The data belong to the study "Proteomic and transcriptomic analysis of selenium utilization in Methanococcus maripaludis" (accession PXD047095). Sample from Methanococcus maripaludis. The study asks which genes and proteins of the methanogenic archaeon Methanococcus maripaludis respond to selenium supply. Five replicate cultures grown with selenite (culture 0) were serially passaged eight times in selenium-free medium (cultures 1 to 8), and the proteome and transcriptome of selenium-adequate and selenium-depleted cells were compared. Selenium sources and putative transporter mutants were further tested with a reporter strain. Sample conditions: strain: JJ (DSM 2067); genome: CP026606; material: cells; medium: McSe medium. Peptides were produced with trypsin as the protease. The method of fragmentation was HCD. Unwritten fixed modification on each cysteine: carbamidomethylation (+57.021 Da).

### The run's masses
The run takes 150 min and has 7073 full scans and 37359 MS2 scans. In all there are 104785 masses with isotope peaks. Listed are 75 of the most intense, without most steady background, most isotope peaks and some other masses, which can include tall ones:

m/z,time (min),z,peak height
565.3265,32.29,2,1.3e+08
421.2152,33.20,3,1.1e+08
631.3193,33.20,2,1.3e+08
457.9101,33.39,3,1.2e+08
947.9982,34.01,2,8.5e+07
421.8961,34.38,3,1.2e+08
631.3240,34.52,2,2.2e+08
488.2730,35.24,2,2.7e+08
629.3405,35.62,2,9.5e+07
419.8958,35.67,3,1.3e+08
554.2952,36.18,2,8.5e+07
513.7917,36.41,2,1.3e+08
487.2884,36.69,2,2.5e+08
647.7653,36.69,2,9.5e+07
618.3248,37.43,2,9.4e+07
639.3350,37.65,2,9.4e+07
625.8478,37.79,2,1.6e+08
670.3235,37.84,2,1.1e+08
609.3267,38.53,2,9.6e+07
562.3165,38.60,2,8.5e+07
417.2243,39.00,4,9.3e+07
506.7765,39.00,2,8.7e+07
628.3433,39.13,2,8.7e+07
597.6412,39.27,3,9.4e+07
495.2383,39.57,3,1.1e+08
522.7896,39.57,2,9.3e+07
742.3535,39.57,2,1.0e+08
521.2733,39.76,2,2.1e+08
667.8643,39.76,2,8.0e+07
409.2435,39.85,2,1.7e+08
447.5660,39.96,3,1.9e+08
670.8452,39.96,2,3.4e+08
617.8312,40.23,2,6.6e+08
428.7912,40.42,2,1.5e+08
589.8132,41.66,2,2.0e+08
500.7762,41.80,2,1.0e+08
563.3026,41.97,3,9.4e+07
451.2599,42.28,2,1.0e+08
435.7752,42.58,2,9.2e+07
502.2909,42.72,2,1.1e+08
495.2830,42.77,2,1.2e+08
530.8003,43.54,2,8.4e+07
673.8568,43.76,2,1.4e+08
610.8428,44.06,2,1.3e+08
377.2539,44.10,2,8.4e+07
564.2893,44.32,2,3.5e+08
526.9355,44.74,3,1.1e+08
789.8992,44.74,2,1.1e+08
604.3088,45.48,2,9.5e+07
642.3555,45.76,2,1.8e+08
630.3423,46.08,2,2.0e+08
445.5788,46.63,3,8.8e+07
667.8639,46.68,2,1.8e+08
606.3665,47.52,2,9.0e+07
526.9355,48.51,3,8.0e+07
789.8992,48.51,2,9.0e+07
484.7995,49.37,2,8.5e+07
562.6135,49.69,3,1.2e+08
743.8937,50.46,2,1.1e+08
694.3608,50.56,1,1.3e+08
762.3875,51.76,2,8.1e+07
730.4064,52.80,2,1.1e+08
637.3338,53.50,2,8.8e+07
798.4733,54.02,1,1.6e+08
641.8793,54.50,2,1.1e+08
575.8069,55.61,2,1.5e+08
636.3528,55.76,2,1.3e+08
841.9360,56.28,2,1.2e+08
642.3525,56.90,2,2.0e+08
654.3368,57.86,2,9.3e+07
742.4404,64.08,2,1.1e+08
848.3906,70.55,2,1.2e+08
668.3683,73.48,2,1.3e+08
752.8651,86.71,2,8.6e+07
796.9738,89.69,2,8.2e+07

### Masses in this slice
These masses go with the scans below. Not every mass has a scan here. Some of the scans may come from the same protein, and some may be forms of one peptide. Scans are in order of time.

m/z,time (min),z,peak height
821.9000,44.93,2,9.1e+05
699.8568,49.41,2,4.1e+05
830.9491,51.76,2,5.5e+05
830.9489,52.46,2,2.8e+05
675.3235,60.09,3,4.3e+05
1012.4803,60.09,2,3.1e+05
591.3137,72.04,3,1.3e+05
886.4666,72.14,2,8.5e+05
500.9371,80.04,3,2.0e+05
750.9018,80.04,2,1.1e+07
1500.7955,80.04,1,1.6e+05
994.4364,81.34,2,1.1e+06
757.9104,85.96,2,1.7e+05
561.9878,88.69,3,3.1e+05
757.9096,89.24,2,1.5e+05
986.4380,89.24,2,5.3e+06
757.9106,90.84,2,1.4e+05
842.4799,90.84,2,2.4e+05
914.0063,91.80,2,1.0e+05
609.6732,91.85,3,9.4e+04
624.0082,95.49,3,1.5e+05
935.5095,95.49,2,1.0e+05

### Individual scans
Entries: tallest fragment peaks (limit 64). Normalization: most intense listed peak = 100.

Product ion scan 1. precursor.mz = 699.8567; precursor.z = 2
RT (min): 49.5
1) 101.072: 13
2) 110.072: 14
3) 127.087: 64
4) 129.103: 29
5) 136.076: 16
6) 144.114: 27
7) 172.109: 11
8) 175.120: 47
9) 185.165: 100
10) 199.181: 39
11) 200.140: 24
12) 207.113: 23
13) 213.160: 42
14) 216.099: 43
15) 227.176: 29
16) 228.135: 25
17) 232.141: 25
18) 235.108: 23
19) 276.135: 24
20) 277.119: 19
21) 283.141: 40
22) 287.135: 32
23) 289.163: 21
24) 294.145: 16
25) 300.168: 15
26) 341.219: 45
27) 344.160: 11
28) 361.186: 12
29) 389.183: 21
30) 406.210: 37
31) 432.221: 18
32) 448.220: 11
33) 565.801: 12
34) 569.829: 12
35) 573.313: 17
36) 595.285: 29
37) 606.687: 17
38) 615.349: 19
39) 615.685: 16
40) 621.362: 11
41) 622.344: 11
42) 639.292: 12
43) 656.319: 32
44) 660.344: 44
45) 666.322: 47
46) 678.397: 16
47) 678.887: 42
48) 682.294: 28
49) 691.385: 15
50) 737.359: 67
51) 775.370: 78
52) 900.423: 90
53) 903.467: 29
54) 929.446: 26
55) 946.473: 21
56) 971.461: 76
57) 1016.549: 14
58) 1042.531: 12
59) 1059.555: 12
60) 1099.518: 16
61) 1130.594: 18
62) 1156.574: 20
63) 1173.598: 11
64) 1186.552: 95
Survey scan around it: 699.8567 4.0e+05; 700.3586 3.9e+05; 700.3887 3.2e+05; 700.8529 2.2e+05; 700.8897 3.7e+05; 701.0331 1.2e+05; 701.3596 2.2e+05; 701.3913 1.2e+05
Suggested sequence: VISQAYAAYAEGR
Probability: 99%
Alternative assignments: none in contention
From: A-type ATP synthase subunit B (atpB, Q6LYE6)
Fragment ions: 185.17 a2; 1186.55 y11; 900.42 y8; 971.46 y9; 737.36 y7; 175.12 y1; 666.32 y6; 213.16 b2; 287.14 internal-SQA; 595.29 y5; 232.14 y2; 432.22 y4; 136.08 imm Y; 1099.52 y10; 101.07 imm Q; 361.19 y3; 344.16 y3-NH3

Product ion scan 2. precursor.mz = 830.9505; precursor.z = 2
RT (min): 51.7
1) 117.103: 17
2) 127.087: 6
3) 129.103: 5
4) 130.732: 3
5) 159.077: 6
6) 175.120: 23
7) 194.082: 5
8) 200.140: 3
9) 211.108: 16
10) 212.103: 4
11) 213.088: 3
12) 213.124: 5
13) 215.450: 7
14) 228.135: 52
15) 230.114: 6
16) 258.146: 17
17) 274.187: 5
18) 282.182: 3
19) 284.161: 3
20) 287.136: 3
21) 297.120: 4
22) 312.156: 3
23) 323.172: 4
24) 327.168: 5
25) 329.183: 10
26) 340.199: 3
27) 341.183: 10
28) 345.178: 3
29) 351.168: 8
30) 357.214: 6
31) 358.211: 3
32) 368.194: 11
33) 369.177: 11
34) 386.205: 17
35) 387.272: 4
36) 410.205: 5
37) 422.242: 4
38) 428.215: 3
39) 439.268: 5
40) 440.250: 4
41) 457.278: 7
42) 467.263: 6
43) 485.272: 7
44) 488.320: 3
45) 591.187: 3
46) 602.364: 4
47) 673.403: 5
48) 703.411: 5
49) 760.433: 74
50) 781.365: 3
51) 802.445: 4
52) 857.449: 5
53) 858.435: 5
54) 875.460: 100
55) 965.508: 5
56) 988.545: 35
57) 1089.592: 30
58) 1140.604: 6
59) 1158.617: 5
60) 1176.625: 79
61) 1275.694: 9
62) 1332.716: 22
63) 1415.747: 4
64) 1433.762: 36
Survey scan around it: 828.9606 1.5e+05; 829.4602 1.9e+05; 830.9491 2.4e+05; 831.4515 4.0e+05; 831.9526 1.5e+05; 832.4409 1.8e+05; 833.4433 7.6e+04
Suggested sequence: VQTGVSTIDGTNTLVR
Probability: 99%
Alternative assignments: none in contention
From: A-type ATP synthase subunit B (atpB, Q6LYE6)
Fragment ions: 875.46 y8; 1176.63 y11; 760.43 y7; 228.14 b2; 1433.76 y14; 988.55 y9; 1089.59 y10; 175.12 y1; 1332.72 y13; 386.21 b4; 258.15 internal-TGV; 211.11 b2-NH3; 368.19 b4-H2O; 369.18 b4-NH3; 329.18 b3; 1275.69 y12; 457.28 a5; 485.27 b5; 159.08 internal-TG; 230.11 internal-QT; 467.26 b5-H2O; 858.44 y8-NH3; 274.19 y2; 1158.62 y11-H2O; 703.41 y6; 857.45 y8-H2O; 602.36 y5; 387.27 y3; 1415.75 y14-H2O; 212.10 internal-QT-H2O; 358.21 a4; 287.14 internal-QTG; 345.18 internal-TGVS; 312.16 b3-NH3; 200.14 a2; 488.32 y4

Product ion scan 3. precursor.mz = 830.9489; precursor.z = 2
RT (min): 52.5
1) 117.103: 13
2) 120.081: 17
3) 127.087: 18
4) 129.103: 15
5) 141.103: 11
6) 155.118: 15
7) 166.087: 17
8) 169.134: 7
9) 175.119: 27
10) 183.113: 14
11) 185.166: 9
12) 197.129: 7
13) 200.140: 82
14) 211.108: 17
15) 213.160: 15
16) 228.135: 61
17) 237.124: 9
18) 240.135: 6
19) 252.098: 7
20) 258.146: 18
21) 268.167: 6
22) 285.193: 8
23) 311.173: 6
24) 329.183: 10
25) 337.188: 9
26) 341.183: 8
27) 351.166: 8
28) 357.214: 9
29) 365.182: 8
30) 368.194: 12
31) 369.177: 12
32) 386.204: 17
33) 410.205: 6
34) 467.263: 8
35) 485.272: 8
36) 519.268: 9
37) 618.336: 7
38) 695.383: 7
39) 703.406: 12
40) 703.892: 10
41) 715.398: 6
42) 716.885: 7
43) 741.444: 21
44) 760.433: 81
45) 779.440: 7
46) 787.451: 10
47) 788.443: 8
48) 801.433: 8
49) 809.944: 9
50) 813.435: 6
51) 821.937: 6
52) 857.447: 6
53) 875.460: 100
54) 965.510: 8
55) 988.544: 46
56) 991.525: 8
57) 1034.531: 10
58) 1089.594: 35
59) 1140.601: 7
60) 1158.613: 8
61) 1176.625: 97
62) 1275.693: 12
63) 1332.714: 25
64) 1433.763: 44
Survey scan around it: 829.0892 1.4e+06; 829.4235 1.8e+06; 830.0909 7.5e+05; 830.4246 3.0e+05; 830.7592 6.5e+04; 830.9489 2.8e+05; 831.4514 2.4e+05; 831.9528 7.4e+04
The same precursor as scan 2. The peaks in common include scan 2's y7, y8, y9, y10, y11, y12, y13 and y14.
Suggested sequence: VQTGVSTIDGTNTLVR
Probability: 99%
Alternative assignments: none in contention
From: A-type ATP synthase subunit B (atpB, Q6LYE6)
Fragment ions: 875.46 y8; 1176.63 y11; 200.14 a2; 760.43 y7; 228.14 b2; 988.54 y9; 1433.76 y14; 1089.59 y10; 175.12 y1; 1332.71 y13; 258.15 internal-TGV; 386.20 b4; 211.11 b2-NH3; 213.16 internal-LV; 1275.69 y12; 703.41 y6; 368.19 b4-H2O; 369.18 b4-NH3; 329.18 b3; 185.17 internal-LV-CO; 1158.61 y11-H2O; 485.27 b5; 467.26 b5-H2O; 311.17 b3-H2O; 857.45 y8-H2O; 821.94 p-H2O++; 240.14 internal-TGV-H2O

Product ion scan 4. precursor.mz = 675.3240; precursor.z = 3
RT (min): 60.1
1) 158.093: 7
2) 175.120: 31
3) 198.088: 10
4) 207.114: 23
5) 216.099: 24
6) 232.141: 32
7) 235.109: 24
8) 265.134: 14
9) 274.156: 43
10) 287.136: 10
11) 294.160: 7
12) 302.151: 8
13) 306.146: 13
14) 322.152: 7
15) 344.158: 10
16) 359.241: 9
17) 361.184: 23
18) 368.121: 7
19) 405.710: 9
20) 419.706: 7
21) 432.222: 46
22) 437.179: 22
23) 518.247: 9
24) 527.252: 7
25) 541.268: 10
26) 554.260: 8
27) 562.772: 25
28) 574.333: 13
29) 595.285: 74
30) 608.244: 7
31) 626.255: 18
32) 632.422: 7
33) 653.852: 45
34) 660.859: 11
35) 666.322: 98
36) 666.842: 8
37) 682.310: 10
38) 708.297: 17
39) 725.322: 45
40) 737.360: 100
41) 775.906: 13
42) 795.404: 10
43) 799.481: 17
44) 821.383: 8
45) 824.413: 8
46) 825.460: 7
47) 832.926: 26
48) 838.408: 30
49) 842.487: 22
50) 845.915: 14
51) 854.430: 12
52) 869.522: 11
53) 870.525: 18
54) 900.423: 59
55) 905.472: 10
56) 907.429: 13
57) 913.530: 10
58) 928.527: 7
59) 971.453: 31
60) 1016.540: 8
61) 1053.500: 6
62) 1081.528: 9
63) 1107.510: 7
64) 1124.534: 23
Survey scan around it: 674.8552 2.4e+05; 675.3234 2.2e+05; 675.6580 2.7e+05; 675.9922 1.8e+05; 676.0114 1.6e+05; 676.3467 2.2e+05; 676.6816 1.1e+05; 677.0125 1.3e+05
Compared with scan 1, the neutral mass is about 625.25 Da heavier. Recurring here: scan 1's y2, y3, y4, y5, y6, y7, y8 and y9. Moved by the same mass: scan 1's b2 to 838.41 (b7 here).
Suggested sequence: DDHSK[Carbamyl]VISQAYAAYAEGR
Probability: 90%
Alternative assignments: none in contention
From: A-type ATP synthase subunit B (atpB, Q6LYE6)
Fragment ions: 737.36 y7; 666.32 y6; 595.29 y5; 900.42 y8; 432.22 y4; 725.32 b6; 232.14 y2; 971.45 y9; 175.12 y1; 838.41 b7; 562.77 b10++; 216.10 internal-SQ; 235.11 internal-AY; 361.18 y3; 1124.53 b10; 207.11 internal-AY-CO; 626.26 b5; 708.30 b6-NH3; 907.43 b8-H2O; 306.15 internal-AYA; 344.16 y3-NH3; 198.09 internal-SQ-H2O; 287.14 internal-SQA; 518.25 b9-H2O++; 821.38 b7-NH3; 554.26 b10-NH3++; 1107.51 b10-NH3; 527.25 b9++; 158.09 y1-NH3; 368.12 b3; 419.71 b7++; 608.24 b5-H2O; 1053.50 b9

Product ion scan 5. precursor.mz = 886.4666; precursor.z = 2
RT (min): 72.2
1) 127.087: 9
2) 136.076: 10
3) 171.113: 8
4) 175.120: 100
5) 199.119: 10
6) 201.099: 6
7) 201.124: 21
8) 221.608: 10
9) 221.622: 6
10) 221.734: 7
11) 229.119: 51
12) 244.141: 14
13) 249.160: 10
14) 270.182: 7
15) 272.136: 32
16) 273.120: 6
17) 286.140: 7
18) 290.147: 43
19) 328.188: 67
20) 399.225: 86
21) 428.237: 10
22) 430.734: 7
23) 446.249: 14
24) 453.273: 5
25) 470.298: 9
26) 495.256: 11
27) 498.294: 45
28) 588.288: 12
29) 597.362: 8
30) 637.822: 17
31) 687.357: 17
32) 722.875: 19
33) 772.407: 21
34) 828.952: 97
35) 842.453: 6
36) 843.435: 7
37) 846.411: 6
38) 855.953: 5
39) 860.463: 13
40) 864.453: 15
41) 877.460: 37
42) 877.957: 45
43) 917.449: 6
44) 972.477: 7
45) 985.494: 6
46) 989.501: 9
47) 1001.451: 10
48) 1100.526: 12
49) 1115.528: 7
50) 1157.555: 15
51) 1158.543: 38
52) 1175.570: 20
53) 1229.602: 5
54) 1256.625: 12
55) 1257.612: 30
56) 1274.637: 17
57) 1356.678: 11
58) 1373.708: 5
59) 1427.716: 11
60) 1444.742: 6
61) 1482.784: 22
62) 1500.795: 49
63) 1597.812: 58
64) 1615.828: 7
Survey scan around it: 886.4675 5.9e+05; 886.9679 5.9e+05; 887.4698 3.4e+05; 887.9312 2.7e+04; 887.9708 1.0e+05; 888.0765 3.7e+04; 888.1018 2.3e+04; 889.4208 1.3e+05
Suggested sequence: DLVAVVGEEALTERDR
Probability: 99%
Alternative assignments: none in contention
From: A-type ATP synthase subunit B (atpB, Q6LYE6)
Fragment ions: 175.12 y1; 828.95 y15++; 399.23 b4; 328.19 b3; 1597.81 b15; 229.12 b2; 498.29 b5; 877.96 p-NH3++; 290.15 y2; 1158.54 y10-NH3; 877.46 p-H2O++; 272.14 y2-H2O; 1257.61 y11-NH3; 1482.78 b14; 201.12 a2; 772.41 y14++; 1175.57 y10; 722.88 y13++; 1274.64 y11; 637.82 y11++; 687.36 y12++; 1157.56 y10-H2O; 446.25 y3; 860.46 y7; 1100.53 y9-H2O; 588.29 y10++; 1256.63 y11-H2O; 1427.72 y13-NH3; 495.26 y8++; 1356.68 y12-NH3; 428.24 y3-H2O; 470.30 a5; 989.50 y8; 597.36 b6; 171.11 internal-VA; 972.48 y8-NH3; 843.44 y7-NH3; 270.18 internal-VAV; 286.14 internal-VGE; 1444.74 y13; 842.45 y7-H2O; 273.12 y2-NH3; 1373.71 y12

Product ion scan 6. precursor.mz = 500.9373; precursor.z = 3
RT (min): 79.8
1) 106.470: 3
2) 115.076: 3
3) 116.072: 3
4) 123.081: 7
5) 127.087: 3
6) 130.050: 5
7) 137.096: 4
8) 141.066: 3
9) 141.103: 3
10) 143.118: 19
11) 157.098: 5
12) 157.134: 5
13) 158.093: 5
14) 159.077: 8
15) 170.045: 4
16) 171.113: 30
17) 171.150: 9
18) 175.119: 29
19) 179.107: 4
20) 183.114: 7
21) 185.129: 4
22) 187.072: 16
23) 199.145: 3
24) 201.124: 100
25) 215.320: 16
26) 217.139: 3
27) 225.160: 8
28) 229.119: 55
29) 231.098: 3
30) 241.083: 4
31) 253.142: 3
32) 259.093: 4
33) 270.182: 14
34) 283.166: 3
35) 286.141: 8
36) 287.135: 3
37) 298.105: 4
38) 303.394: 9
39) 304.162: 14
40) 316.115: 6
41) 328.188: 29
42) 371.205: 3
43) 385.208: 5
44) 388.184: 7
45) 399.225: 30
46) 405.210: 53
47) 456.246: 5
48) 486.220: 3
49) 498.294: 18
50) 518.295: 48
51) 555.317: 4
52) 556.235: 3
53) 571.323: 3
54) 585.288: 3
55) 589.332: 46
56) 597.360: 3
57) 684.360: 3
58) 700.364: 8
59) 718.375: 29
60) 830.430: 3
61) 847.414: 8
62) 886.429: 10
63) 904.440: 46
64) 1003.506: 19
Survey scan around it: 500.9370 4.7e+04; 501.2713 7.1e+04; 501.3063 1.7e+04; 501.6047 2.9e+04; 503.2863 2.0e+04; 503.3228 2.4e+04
Against scan 5, this peptide measures about 271.13 Da lighter. Recurring here: scan 5's b2, b3, b4, b5, b6 and y1. Moved by the same mass: that scan's y7 to 589.33 (y5 here), y8 to 718.38 (y6 here), y10 to 904.44 (y8 here), y11 to 1003.51 (y9 here).
Suggested sequence: DLVAVVGEEALTER
Probability: 99%
Alternative assignments: none in contention
From: A-type ATP synthase subunit B (atpB, Q6LYE6)
Fragment ions: 201.12 a2; 229.12 b2; 405.21 y3; 518.30 y4; 589.33 y5; 904.44 y8; 171.11 internal-VA; 399.23 b4; 718.38 y6; 328.19 b3; 175.12 y1; 143.12 internal-VA-CO; 1003.51 y9; 498.29 b5; 187.07 internal-GE; 270.18 internal-VAV; 304.16 y2; 886.43 y8-H2O; 171.15 internal-VV-CO; 700.36 y6-H2O; 847.41 y7; 159.08 internal-GE-CO; 286.14 internal-VGE; 388.18 y3-NH3; 316.12 internal-GEE; 385.21 internal-VVGE; 158.09 y1-NH3; 157.10 internal-VG; 157.13 internal-AL-CO; 185.13 internal-AL; 259.09 internal-EE; 241.08 internal-EE-H2O; 298.11 internal-GEE-H2O; 199.15 internal-VV; 287.14 y2-NH3; 571.32 y5-H2O; 231.10 internal-TE; 597.36 b6

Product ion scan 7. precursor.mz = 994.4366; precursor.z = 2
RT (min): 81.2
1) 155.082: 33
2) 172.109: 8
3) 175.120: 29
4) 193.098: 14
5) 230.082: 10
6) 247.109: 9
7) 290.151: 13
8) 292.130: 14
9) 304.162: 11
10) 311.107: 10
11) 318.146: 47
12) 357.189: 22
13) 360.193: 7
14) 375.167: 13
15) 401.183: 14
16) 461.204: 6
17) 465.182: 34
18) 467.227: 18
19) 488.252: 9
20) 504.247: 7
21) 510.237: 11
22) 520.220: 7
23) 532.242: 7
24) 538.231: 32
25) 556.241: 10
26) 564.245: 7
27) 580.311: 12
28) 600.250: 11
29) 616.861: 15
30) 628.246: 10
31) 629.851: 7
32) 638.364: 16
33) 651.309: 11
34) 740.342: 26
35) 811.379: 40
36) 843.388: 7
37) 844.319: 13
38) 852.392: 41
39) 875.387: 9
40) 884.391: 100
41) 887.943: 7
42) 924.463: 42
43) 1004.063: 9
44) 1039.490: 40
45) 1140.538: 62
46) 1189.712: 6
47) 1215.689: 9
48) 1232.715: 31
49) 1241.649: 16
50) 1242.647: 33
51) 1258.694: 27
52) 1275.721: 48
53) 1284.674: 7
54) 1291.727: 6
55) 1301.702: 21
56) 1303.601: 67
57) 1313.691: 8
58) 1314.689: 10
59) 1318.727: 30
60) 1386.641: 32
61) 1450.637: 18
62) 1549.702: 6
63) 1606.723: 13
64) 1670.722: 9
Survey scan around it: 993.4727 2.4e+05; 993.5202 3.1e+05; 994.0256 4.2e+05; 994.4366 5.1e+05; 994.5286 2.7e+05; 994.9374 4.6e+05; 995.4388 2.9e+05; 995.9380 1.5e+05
Suggested sequence: GYPGYM[Oxidation]YTDLACLYER
Probability: 99%
Alternative assignments: none in contention
From: A-type ATP synthase subunit B (atpB, Q6LYE6)
Fragment ions: 884.39 y14++; 1303.60 y10; 1140.54 y9; 318.15 b3; 924.46 y7; 852.39 y14-CH4SO++; 811.38 y6; 1039.49 y8; 465.18 internal-PGYM[Oxidation]; 155.08 internal-PG; 538.23 b5; 1386.64 y11-CH4SO; 175.12 y1; 740.34 y5; 1450.64 y11; 467.23 y3; 193.10 a2; 290.15 a3; 375.17 b4; 1606.72 y13-CH4SO; 580.31 y4; 510.24 a5; 304.16 y2; 311.11 internal-YM[Oxidation]; 628.25 internal-PGYM[Oxidation]Y; 875.39 y14-H2O++; 1670.72 y13; 520.22 b5-H2O; 1549.70 y12-CH4SO

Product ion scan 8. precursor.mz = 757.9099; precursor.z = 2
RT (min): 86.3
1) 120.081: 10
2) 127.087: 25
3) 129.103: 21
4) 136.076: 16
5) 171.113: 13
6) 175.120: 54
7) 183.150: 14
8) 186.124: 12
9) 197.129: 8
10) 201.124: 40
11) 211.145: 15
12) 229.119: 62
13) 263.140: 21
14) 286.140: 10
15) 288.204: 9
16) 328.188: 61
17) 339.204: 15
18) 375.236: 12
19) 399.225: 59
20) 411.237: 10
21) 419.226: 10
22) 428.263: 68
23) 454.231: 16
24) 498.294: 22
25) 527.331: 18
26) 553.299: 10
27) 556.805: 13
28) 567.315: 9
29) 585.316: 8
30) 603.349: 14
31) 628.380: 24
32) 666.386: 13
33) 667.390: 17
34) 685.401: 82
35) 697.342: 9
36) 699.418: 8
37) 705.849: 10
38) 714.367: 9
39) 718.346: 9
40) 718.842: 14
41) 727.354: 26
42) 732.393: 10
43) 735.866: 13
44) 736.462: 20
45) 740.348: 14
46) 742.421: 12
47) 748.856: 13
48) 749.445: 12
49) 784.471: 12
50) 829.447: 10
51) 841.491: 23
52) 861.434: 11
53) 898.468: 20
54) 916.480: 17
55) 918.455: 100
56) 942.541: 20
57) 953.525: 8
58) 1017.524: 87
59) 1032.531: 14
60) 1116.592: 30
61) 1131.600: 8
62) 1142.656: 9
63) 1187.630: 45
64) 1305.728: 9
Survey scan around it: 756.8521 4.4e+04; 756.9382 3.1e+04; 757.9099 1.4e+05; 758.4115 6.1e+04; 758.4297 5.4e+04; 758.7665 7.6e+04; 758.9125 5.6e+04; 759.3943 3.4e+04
Against scan 6, the neutral mass is about 14.02 Da heavier. Recurring here: that scan's b2, b3, b4, b5 and y1. Shifted by that mass: scan 6's y3 to 419.23, y5 to 603.35, y6 to 732.39, y7 to 861.43, y8 to 918.46.
Suggested sequence: DLVAVVGEEALTE[Methyl]R
Probability: 90%
Alternative assignments: none in contention
From: A-type ATP synthase subunit B (atpB, Q6LYE6)
Fragment ions: 918.46 y8; 1017.52 y9; 229.12 b2; 328.19 b3; 399.23 b4; 175.12 y1; 1187.63 y11; 201.12 a2; 1116.59 y10; 498.29 b5; 603.35 y5; 171.11 internal-VA; 861.43 y7; 419.23 y3; 286.14 internal-VGE; 732.39 y6; 585.32 y11-H2O++

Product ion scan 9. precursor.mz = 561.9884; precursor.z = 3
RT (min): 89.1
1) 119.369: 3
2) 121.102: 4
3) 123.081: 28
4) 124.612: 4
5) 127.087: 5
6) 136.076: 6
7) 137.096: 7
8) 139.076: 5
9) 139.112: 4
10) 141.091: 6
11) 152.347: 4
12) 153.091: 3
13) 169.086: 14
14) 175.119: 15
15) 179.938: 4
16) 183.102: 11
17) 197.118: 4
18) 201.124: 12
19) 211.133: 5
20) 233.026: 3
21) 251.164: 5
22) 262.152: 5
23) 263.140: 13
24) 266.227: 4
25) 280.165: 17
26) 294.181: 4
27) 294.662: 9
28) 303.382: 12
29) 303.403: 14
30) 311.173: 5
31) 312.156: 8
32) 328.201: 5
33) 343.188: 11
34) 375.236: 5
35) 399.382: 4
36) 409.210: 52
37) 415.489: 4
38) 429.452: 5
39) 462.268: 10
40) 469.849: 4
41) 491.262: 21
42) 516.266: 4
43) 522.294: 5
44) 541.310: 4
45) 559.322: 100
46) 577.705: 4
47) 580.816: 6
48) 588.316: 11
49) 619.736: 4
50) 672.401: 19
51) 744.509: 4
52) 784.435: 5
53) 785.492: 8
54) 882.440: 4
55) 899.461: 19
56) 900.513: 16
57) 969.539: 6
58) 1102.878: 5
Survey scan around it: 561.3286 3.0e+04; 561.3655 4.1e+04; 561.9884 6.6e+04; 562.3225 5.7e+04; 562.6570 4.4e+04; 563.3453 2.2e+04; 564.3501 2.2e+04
Suggested sequence: [Carbamyl]-KGVYPPVDILPSLSR
Probability: 65%
Alternative assignments: K[Carbamyl]GVYPPVDILPSLSR (prob. 25%)
The fragments leave the site open.
From: A-type ATP synthase subunit B (atpB, Q6LYE6)
Fragment ions (best match): 559.32 y5; 409.21 internal-PPVD; 491.26 b4; 672.40 y6; 899.46 b8; 280.17 y5++; 900.51 y8; 175.12 y1; 263.14 internal-VY; 201.12 internal-SL; 588.32 b5; 343.19 b6++; 462.27 y4; 294.66 b5++; 785.49 y7; 312.16 internal-PVD; 136.08 imm Y; 522.29 internal-PPVDI; 328.20 b3; 784.44 b7; 375.24 y3; 311.17 b3-NH3; 262.15 y2; 294.18 internal-PPV; 882.44 b8-NH3; 541.31 y5-H2O

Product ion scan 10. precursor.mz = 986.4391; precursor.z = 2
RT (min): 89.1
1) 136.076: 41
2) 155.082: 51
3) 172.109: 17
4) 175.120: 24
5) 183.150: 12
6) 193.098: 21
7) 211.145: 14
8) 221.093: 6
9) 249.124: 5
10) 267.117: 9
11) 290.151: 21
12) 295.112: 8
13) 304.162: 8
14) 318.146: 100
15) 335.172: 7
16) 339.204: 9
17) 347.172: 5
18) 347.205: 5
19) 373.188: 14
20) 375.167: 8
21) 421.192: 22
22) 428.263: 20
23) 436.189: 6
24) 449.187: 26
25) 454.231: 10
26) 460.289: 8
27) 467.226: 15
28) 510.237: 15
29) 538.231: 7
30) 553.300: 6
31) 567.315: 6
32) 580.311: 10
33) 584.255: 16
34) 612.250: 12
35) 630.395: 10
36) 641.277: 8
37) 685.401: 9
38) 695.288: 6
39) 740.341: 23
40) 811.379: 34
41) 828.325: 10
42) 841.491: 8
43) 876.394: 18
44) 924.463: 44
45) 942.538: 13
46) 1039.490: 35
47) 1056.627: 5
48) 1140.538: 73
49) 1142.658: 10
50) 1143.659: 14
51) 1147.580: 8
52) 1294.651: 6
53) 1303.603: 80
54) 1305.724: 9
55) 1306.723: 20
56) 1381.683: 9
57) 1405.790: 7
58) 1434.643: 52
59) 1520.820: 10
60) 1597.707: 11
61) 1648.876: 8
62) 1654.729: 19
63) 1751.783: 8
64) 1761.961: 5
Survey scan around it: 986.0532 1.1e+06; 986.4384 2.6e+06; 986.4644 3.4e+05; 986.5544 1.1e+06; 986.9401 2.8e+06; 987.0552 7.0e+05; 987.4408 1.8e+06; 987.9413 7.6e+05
Against scan 7, the neutral mass is about 15.99 Da lighter. The peaks in common include that scan's y3, y4, y5, y6, y7, y8, y9 and y10. Shifted by that mass, divided by the ion's charge: that scan's y11 to 1434.64, y13 to 1654.73, y14++ to 876.39.
Suggested sequence: GYPGYMYTDLACLYER
Probability: 99%
Alternative assignments: none in contention
From: A-type ATP synthase subunit B (atpB, Q6LYE6)
Fragment ions: 318.15 b3; 1303.60 y10; 1140.54 y9; 1434.64 y11; 155.08 internal-PG; 924.46 y7; 136.08 imm Y; 1039.49 y8; 811.38 y6; 449.19 internal-PGYM; 175.12 y1; 740.34 y5; 193.10 a2; 290.15 a3; 1654.73 y13; 876.39 y14++; 510.24 a5; 467.23 y3; 612.25 internal-PGYMY; 1597.71 y12; 580.31 y4; 267.12 internal-YM-CO; 375.17 b4; 304.16 y2; 295.11 internal-YM; 1751.78 y14; 538.23 b5; 221.09 b2; 347.17 a4
Looks chimeric with: LPIQDVYSITGVGTVPVGR (2+, m/z 986.05): 211.15 b2; 428.26 y4; 567.32 b5; 685.40 y7; 841.49 y9; 942.54 y10; 1142.66 y12; 1305.72 y13

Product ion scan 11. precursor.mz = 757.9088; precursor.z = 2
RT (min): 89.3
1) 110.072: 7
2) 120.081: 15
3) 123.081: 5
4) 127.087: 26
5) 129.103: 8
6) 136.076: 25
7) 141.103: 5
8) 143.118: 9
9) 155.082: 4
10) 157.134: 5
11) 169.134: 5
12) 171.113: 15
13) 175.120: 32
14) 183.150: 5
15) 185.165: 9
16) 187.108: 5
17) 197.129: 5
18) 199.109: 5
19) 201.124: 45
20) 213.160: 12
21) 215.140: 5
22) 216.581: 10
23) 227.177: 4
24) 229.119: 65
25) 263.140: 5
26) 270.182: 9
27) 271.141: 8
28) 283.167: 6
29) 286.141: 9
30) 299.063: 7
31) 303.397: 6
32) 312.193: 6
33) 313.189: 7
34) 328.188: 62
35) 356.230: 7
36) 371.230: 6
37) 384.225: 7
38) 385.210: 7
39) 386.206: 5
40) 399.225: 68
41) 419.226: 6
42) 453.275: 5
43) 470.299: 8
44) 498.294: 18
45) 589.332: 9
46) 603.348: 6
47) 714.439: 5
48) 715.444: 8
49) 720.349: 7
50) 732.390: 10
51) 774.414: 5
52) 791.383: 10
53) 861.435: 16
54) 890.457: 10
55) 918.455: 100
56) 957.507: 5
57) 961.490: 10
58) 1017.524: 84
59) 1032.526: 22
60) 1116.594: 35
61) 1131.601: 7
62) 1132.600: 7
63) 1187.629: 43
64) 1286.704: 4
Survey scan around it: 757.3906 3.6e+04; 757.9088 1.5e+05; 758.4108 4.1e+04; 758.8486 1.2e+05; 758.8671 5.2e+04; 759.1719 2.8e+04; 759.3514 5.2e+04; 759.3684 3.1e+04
Same precursor as scan 8, but 3 min later. Shared peaks include scan 8's y3, y5, y6, y7, y8, y9, y10 and y11.
Suggested sequence: DLVAVVGEEALTE[Methyl]R
Probability: 85%
Alternative assignments: none of these (prob. 15%)
From: A-type ATP synthase subunit B (atpB, Q6LYE6)
Fragment ions: 918.46 y8; 1017.52 y9; 399.23 b4; 229.12 b2; 328.19 b3; 201.12 a2; 1187.63 y11; 1116.59 y10; 175.12 y1; 498.29 b5; 861.44 y7; 171.11 internal-VA; 213.16 internal-LV; 732.39 y6; 286.14 internal-VGE; 185.17 internal-LV-CO; 270.18 internal-VAV; 143.12 internal-VA-CO; 470.30 a5; 385.21 internal-VVGE; 603.35 y5; 419.23 y3; 371.23 a4; 197.13 internal-LT-H2O; 215.14 internal-LT; 1286.70 y12

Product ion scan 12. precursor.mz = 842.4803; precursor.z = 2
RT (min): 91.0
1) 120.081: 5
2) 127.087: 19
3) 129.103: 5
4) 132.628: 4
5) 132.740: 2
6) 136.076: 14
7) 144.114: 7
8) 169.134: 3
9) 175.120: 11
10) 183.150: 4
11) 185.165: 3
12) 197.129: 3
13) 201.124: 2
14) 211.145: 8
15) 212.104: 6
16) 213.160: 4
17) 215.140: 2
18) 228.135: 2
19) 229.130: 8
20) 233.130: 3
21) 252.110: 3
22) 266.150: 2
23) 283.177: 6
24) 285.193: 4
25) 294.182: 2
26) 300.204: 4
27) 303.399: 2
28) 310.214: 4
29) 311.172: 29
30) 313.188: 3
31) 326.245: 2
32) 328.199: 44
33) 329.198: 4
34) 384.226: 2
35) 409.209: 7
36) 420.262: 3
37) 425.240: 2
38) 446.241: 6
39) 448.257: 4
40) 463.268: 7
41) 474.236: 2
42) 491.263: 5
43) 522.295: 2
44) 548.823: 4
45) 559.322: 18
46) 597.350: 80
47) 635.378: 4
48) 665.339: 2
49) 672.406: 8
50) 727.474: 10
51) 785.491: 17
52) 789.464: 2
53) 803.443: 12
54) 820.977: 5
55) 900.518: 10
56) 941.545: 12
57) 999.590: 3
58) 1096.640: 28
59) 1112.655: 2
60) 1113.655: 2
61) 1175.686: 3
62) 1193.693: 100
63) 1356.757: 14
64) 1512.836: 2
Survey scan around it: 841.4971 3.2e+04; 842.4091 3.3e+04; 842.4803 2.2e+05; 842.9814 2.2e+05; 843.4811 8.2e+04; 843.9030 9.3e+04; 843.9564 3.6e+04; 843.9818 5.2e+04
Suggested sequence: K[Carbamyl]GVYPPVDILPSLSR
Probability: 90%
Alternative assignments: none in contention
From: A-type ATP synthase subunit B (atpB, Q6LYE6)
Fragment ions: 1193.69 y11; 597.35 y11++; 328.20 b3; 311.17 b3-NH3; 1096.64 y10; 559.32 y5; 785.49 y7; 1356.76 y12; 136.08 imm Y; 175.12 y1; 900.52 y8; 672.41 y6; 211.15 internal-LP; 229.13 b2; 409.21 internal-PPVD; 463.27 a4; 144.11 a1; 212.10 b2-NH3; 491.26 b4; 183.15 internal-LP-CO; 548.82 y10++; 635.38 internal-PPVDIL; 300.20 a3; 169.13 internal-PV-CO; 999.59 y9; 197.13 internal-PV; 1175.69 y11-H2O; 522.30 internal-PPVDI; 201.12 internal-SL; 294.18 internal-PPV; 474.24 b4-NH3; 425.24 internal-PVDI; 1512.84 y14

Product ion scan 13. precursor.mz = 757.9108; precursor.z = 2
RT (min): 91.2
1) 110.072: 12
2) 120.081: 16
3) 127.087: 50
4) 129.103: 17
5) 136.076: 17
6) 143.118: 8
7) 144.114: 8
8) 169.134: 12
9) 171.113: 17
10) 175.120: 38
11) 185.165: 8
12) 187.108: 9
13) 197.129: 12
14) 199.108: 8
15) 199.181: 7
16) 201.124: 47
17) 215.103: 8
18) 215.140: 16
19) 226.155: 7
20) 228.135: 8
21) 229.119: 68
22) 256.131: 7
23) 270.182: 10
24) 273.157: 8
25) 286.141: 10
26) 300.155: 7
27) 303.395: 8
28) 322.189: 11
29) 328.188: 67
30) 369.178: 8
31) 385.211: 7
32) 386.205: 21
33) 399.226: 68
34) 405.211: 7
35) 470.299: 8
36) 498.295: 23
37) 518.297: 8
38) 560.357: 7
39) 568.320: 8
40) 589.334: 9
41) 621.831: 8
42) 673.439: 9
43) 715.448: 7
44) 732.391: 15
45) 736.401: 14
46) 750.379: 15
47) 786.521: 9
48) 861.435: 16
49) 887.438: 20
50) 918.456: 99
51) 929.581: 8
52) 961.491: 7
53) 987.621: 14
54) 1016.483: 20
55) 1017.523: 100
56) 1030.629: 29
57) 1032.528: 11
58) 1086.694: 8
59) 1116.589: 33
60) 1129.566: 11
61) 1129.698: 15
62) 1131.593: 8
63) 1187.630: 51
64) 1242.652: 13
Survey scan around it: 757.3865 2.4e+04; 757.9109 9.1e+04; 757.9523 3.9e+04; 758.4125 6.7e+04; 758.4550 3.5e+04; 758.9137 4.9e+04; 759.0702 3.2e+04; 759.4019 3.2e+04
The same precursor as scan 8, but 5 min later. A modification may sit on another residue here, which would move the fragments between the two sites. Shared peaks include scan 8's b5, y1, y6, y7, y8, y9, y10 and y11.
Suggested sequence: DLVAVVGEE[Methyl]ALTER
Probability: 90%
Alternative assignments: none in contention
From: A-type ATP synthase subunit B (atpB, Q6LYE6)
Fragment ions: 1017.52 y9; 918.46 y8; 399.23 b4; 229.12 b2; 328.19 b3; 1187.63 y11; 201.12 a2; 175.12 y1; 1116.59 y10; 498.30 b5; 171.11 internal-VA; 861.44 y7; 215.14 internal-LT; 732.39 y6; 197.13 internal-LT-H2O; 286.14 internal-VGE; 270.18 internal-VAV; 187.11 internal-E[Methyl]A-CO; 589.33 y5; 143.12 internal-VA-CO; 470.30 a5; 518.30 y4; 215.10 internal-E[Methyl]A; 385.21 internal-VVGE; 405.21 y3

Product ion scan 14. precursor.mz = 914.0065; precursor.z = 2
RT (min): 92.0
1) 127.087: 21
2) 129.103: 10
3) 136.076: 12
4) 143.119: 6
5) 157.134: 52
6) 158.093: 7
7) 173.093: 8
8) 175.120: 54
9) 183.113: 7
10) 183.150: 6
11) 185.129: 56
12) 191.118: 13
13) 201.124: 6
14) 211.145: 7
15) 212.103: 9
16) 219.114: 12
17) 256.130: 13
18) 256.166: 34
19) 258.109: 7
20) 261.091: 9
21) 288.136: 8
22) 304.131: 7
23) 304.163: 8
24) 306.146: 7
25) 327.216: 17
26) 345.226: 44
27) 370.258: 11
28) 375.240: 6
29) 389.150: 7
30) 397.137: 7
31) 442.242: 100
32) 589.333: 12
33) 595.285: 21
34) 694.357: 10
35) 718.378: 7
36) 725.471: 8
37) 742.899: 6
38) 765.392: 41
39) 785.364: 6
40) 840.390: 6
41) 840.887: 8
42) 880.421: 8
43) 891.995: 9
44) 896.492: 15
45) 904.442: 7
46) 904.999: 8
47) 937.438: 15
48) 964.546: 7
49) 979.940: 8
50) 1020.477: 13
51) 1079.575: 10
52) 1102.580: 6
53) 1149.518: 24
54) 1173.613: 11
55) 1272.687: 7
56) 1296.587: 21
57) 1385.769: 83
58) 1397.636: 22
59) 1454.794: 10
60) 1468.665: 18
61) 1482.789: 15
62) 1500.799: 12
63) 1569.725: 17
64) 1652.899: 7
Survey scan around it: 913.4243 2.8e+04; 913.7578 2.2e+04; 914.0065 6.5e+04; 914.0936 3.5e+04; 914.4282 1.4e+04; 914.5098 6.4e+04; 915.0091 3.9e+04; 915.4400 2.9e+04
Relative to scan 6, the neutral mass is about 326.21 Da heavier. The peaks in common include scan 6's y1, y2, y5, y6 and y8. Shifted by that mass: scan 6's y7 to 1173.61 (y11 here).
Suggested sequence: GLRDLVAVVGEEALTER
Probability: 99%
Alternative assignments: none in contention
From: A-type ATP synthase subunit B (atpB, Q6LYE6)
Fragment ions: 442.24 b4; 1385.77 y13; 175.12 y1; 256.17 internal-VVG; 327.22 b3; 1482.79 y14-H2O; 1500.80 y14; 589.33 y5; 1173.61 y11; 905.00 p-H2O++; 304.16 y2; 1272.69 y12; 718.38 y6; 904.44 y8; 1652.90 b16; 158.09 y1-NH3; 143.12 a2; 1102.58 y10

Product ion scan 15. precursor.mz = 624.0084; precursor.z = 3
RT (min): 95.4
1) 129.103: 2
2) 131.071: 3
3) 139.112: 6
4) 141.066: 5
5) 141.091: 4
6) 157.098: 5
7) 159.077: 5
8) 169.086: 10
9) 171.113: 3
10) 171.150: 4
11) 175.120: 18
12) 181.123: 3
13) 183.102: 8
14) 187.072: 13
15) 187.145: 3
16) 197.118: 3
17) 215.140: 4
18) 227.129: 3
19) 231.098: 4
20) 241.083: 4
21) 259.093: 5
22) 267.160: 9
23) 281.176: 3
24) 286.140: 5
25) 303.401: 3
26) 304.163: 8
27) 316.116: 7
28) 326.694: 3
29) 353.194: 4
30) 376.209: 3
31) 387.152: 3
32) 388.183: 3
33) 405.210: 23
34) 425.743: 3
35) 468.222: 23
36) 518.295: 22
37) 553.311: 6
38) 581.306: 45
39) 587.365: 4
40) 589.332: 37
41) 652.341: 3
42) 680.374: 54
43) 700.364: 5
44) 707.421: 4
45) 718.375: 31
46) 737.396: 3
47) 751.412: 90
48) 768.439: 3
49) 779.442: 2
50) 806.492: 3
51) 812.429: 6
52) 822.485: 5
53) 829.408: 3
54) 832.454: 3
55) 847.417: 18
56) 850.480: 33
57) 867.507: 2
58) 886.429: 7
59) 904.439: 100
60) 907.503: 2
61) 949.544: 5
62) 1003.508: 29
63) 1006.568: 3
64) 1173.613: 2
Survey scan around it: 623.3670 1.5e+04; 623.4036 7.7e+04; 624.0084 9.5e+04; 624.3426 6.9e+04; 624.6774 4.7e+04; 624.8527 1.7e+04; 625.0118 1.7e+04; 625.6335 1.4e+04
Against scan 14, the neutral mass is about 43.00 Da heavier. The peaks in common include scan 14's y1, y2, y5, y6, y8 and y11.
Suggested sequence: [Carbamyl]-GLRDLVAVVGEEALTER
Probability: 90%
Alternative assignments: none in contention
From: A-type ATP synthase subunit B (atpB, Q6LYE6)
Fragment ions: 904.44 y8; 751.41 b7-NH3; 680.37 b6-NH3; 581.31 b5-NH3; 589.33 y5; 850.48 b8-NH3; 718.38 y6; 1003.51 y9; 468.22 b4-NH3; 405.21 y3; 518.30 y4; 175.12 y1; 847.42 y7; 187.07 internal-GE; 304.16 y2; 886.43 y8-H2O; 316.12 internal-GEE; 700.36 y6-H2O; 286.14 internal-VGE; 949.54 b9-NH3; 157.10 internal-VG; 159.08 internal-GE-CO; 259.09 internal-EE; 231.10 internal-TE; 353.19 b3-NH3; 215.14 internal-LT; 241.08 internal-EE-H2O; 387.15 internal-GEEA; 768.44 b7; 187.15 internal-LT-CO; 388.18 y3-NH3; 171.11 internal-VA; 376.21 b7-NH3++; 1006.57 b10-NH3; 829.41 y7-H2O; 425.74 b8-NH3++; 129.10 internal-VG-CO; 867.51 b8; 1173.61 y11

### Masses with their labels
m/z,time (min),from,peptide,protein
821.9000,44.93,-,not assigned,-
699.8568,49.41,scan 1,VISQAYAAYAEGR,atpB
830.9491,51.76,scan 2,VQTGVSTIDGTNTLVR,atpB
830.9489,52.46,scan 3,VQTGVSTIDGTNTLVR,atpB
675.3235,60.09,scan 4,DDHSK[Carbamyl]VISQAYAAYAEGR,atpB
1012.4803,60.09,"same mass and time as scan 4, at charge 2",DDHSK[Carbamyl]VISQAYAAYAEGR,atpB
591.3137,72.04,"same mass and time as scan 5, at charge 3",DLVAVVGEEALTERDR,atpB
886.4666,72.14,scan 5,DLVAVVGEEALTERDR,atpB
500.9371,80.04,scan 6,DLVAVVGEEALTER,atpB
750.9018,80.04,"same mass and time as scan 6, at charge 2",DLVAVVGEEALTER,atpB
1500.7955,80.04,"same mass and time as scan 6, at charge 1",DLVAVVGEEALTER,atpB
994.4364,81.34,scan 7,GYPGYM[Oxidation]YTDLACLYER,atpB
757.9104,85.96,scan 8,DLVAVVGEEALTE[Methyl]R,atpB
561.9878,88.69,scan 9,[Carbamyl]-KGVYPPVDILPSLSR (site uncertain),atpB
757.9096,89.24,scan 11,DLVAVVGEEALTE[Methyl]R,atpB
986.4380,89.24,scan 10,GYPGYMYTDLACLYER,atpB
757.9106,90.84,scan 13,DLVAVVGEE[Methyl]ALTER,atpB
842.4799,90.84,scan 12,K[Carbamyl]GVYPPVDILPSLSR,atpB
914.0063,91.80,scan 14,GLRDLVAVVGEEALTER,atpB
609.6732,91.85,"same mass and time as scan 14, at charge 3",GLRDLVAVVGEEALTER,atpB
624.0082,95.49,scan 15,[Carbamyl]-GLRDLVAVVGEEALTER,atpB
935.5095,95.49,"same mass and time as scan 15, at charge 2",[Carbamyl]-GLRDLVAVVGEEALTER,atpB

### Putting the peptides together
- Scans 1, 2, 3, 4, 5, 6, 7, 8, 9, 10, 11, 12, 13, 14 and 15: 8 peptides of A-type ATP synthase subunit B (atpB, Q6LYE6). These scans cover residues 133-148, 277-292, 341-355 and 368-404 of its 462 residues.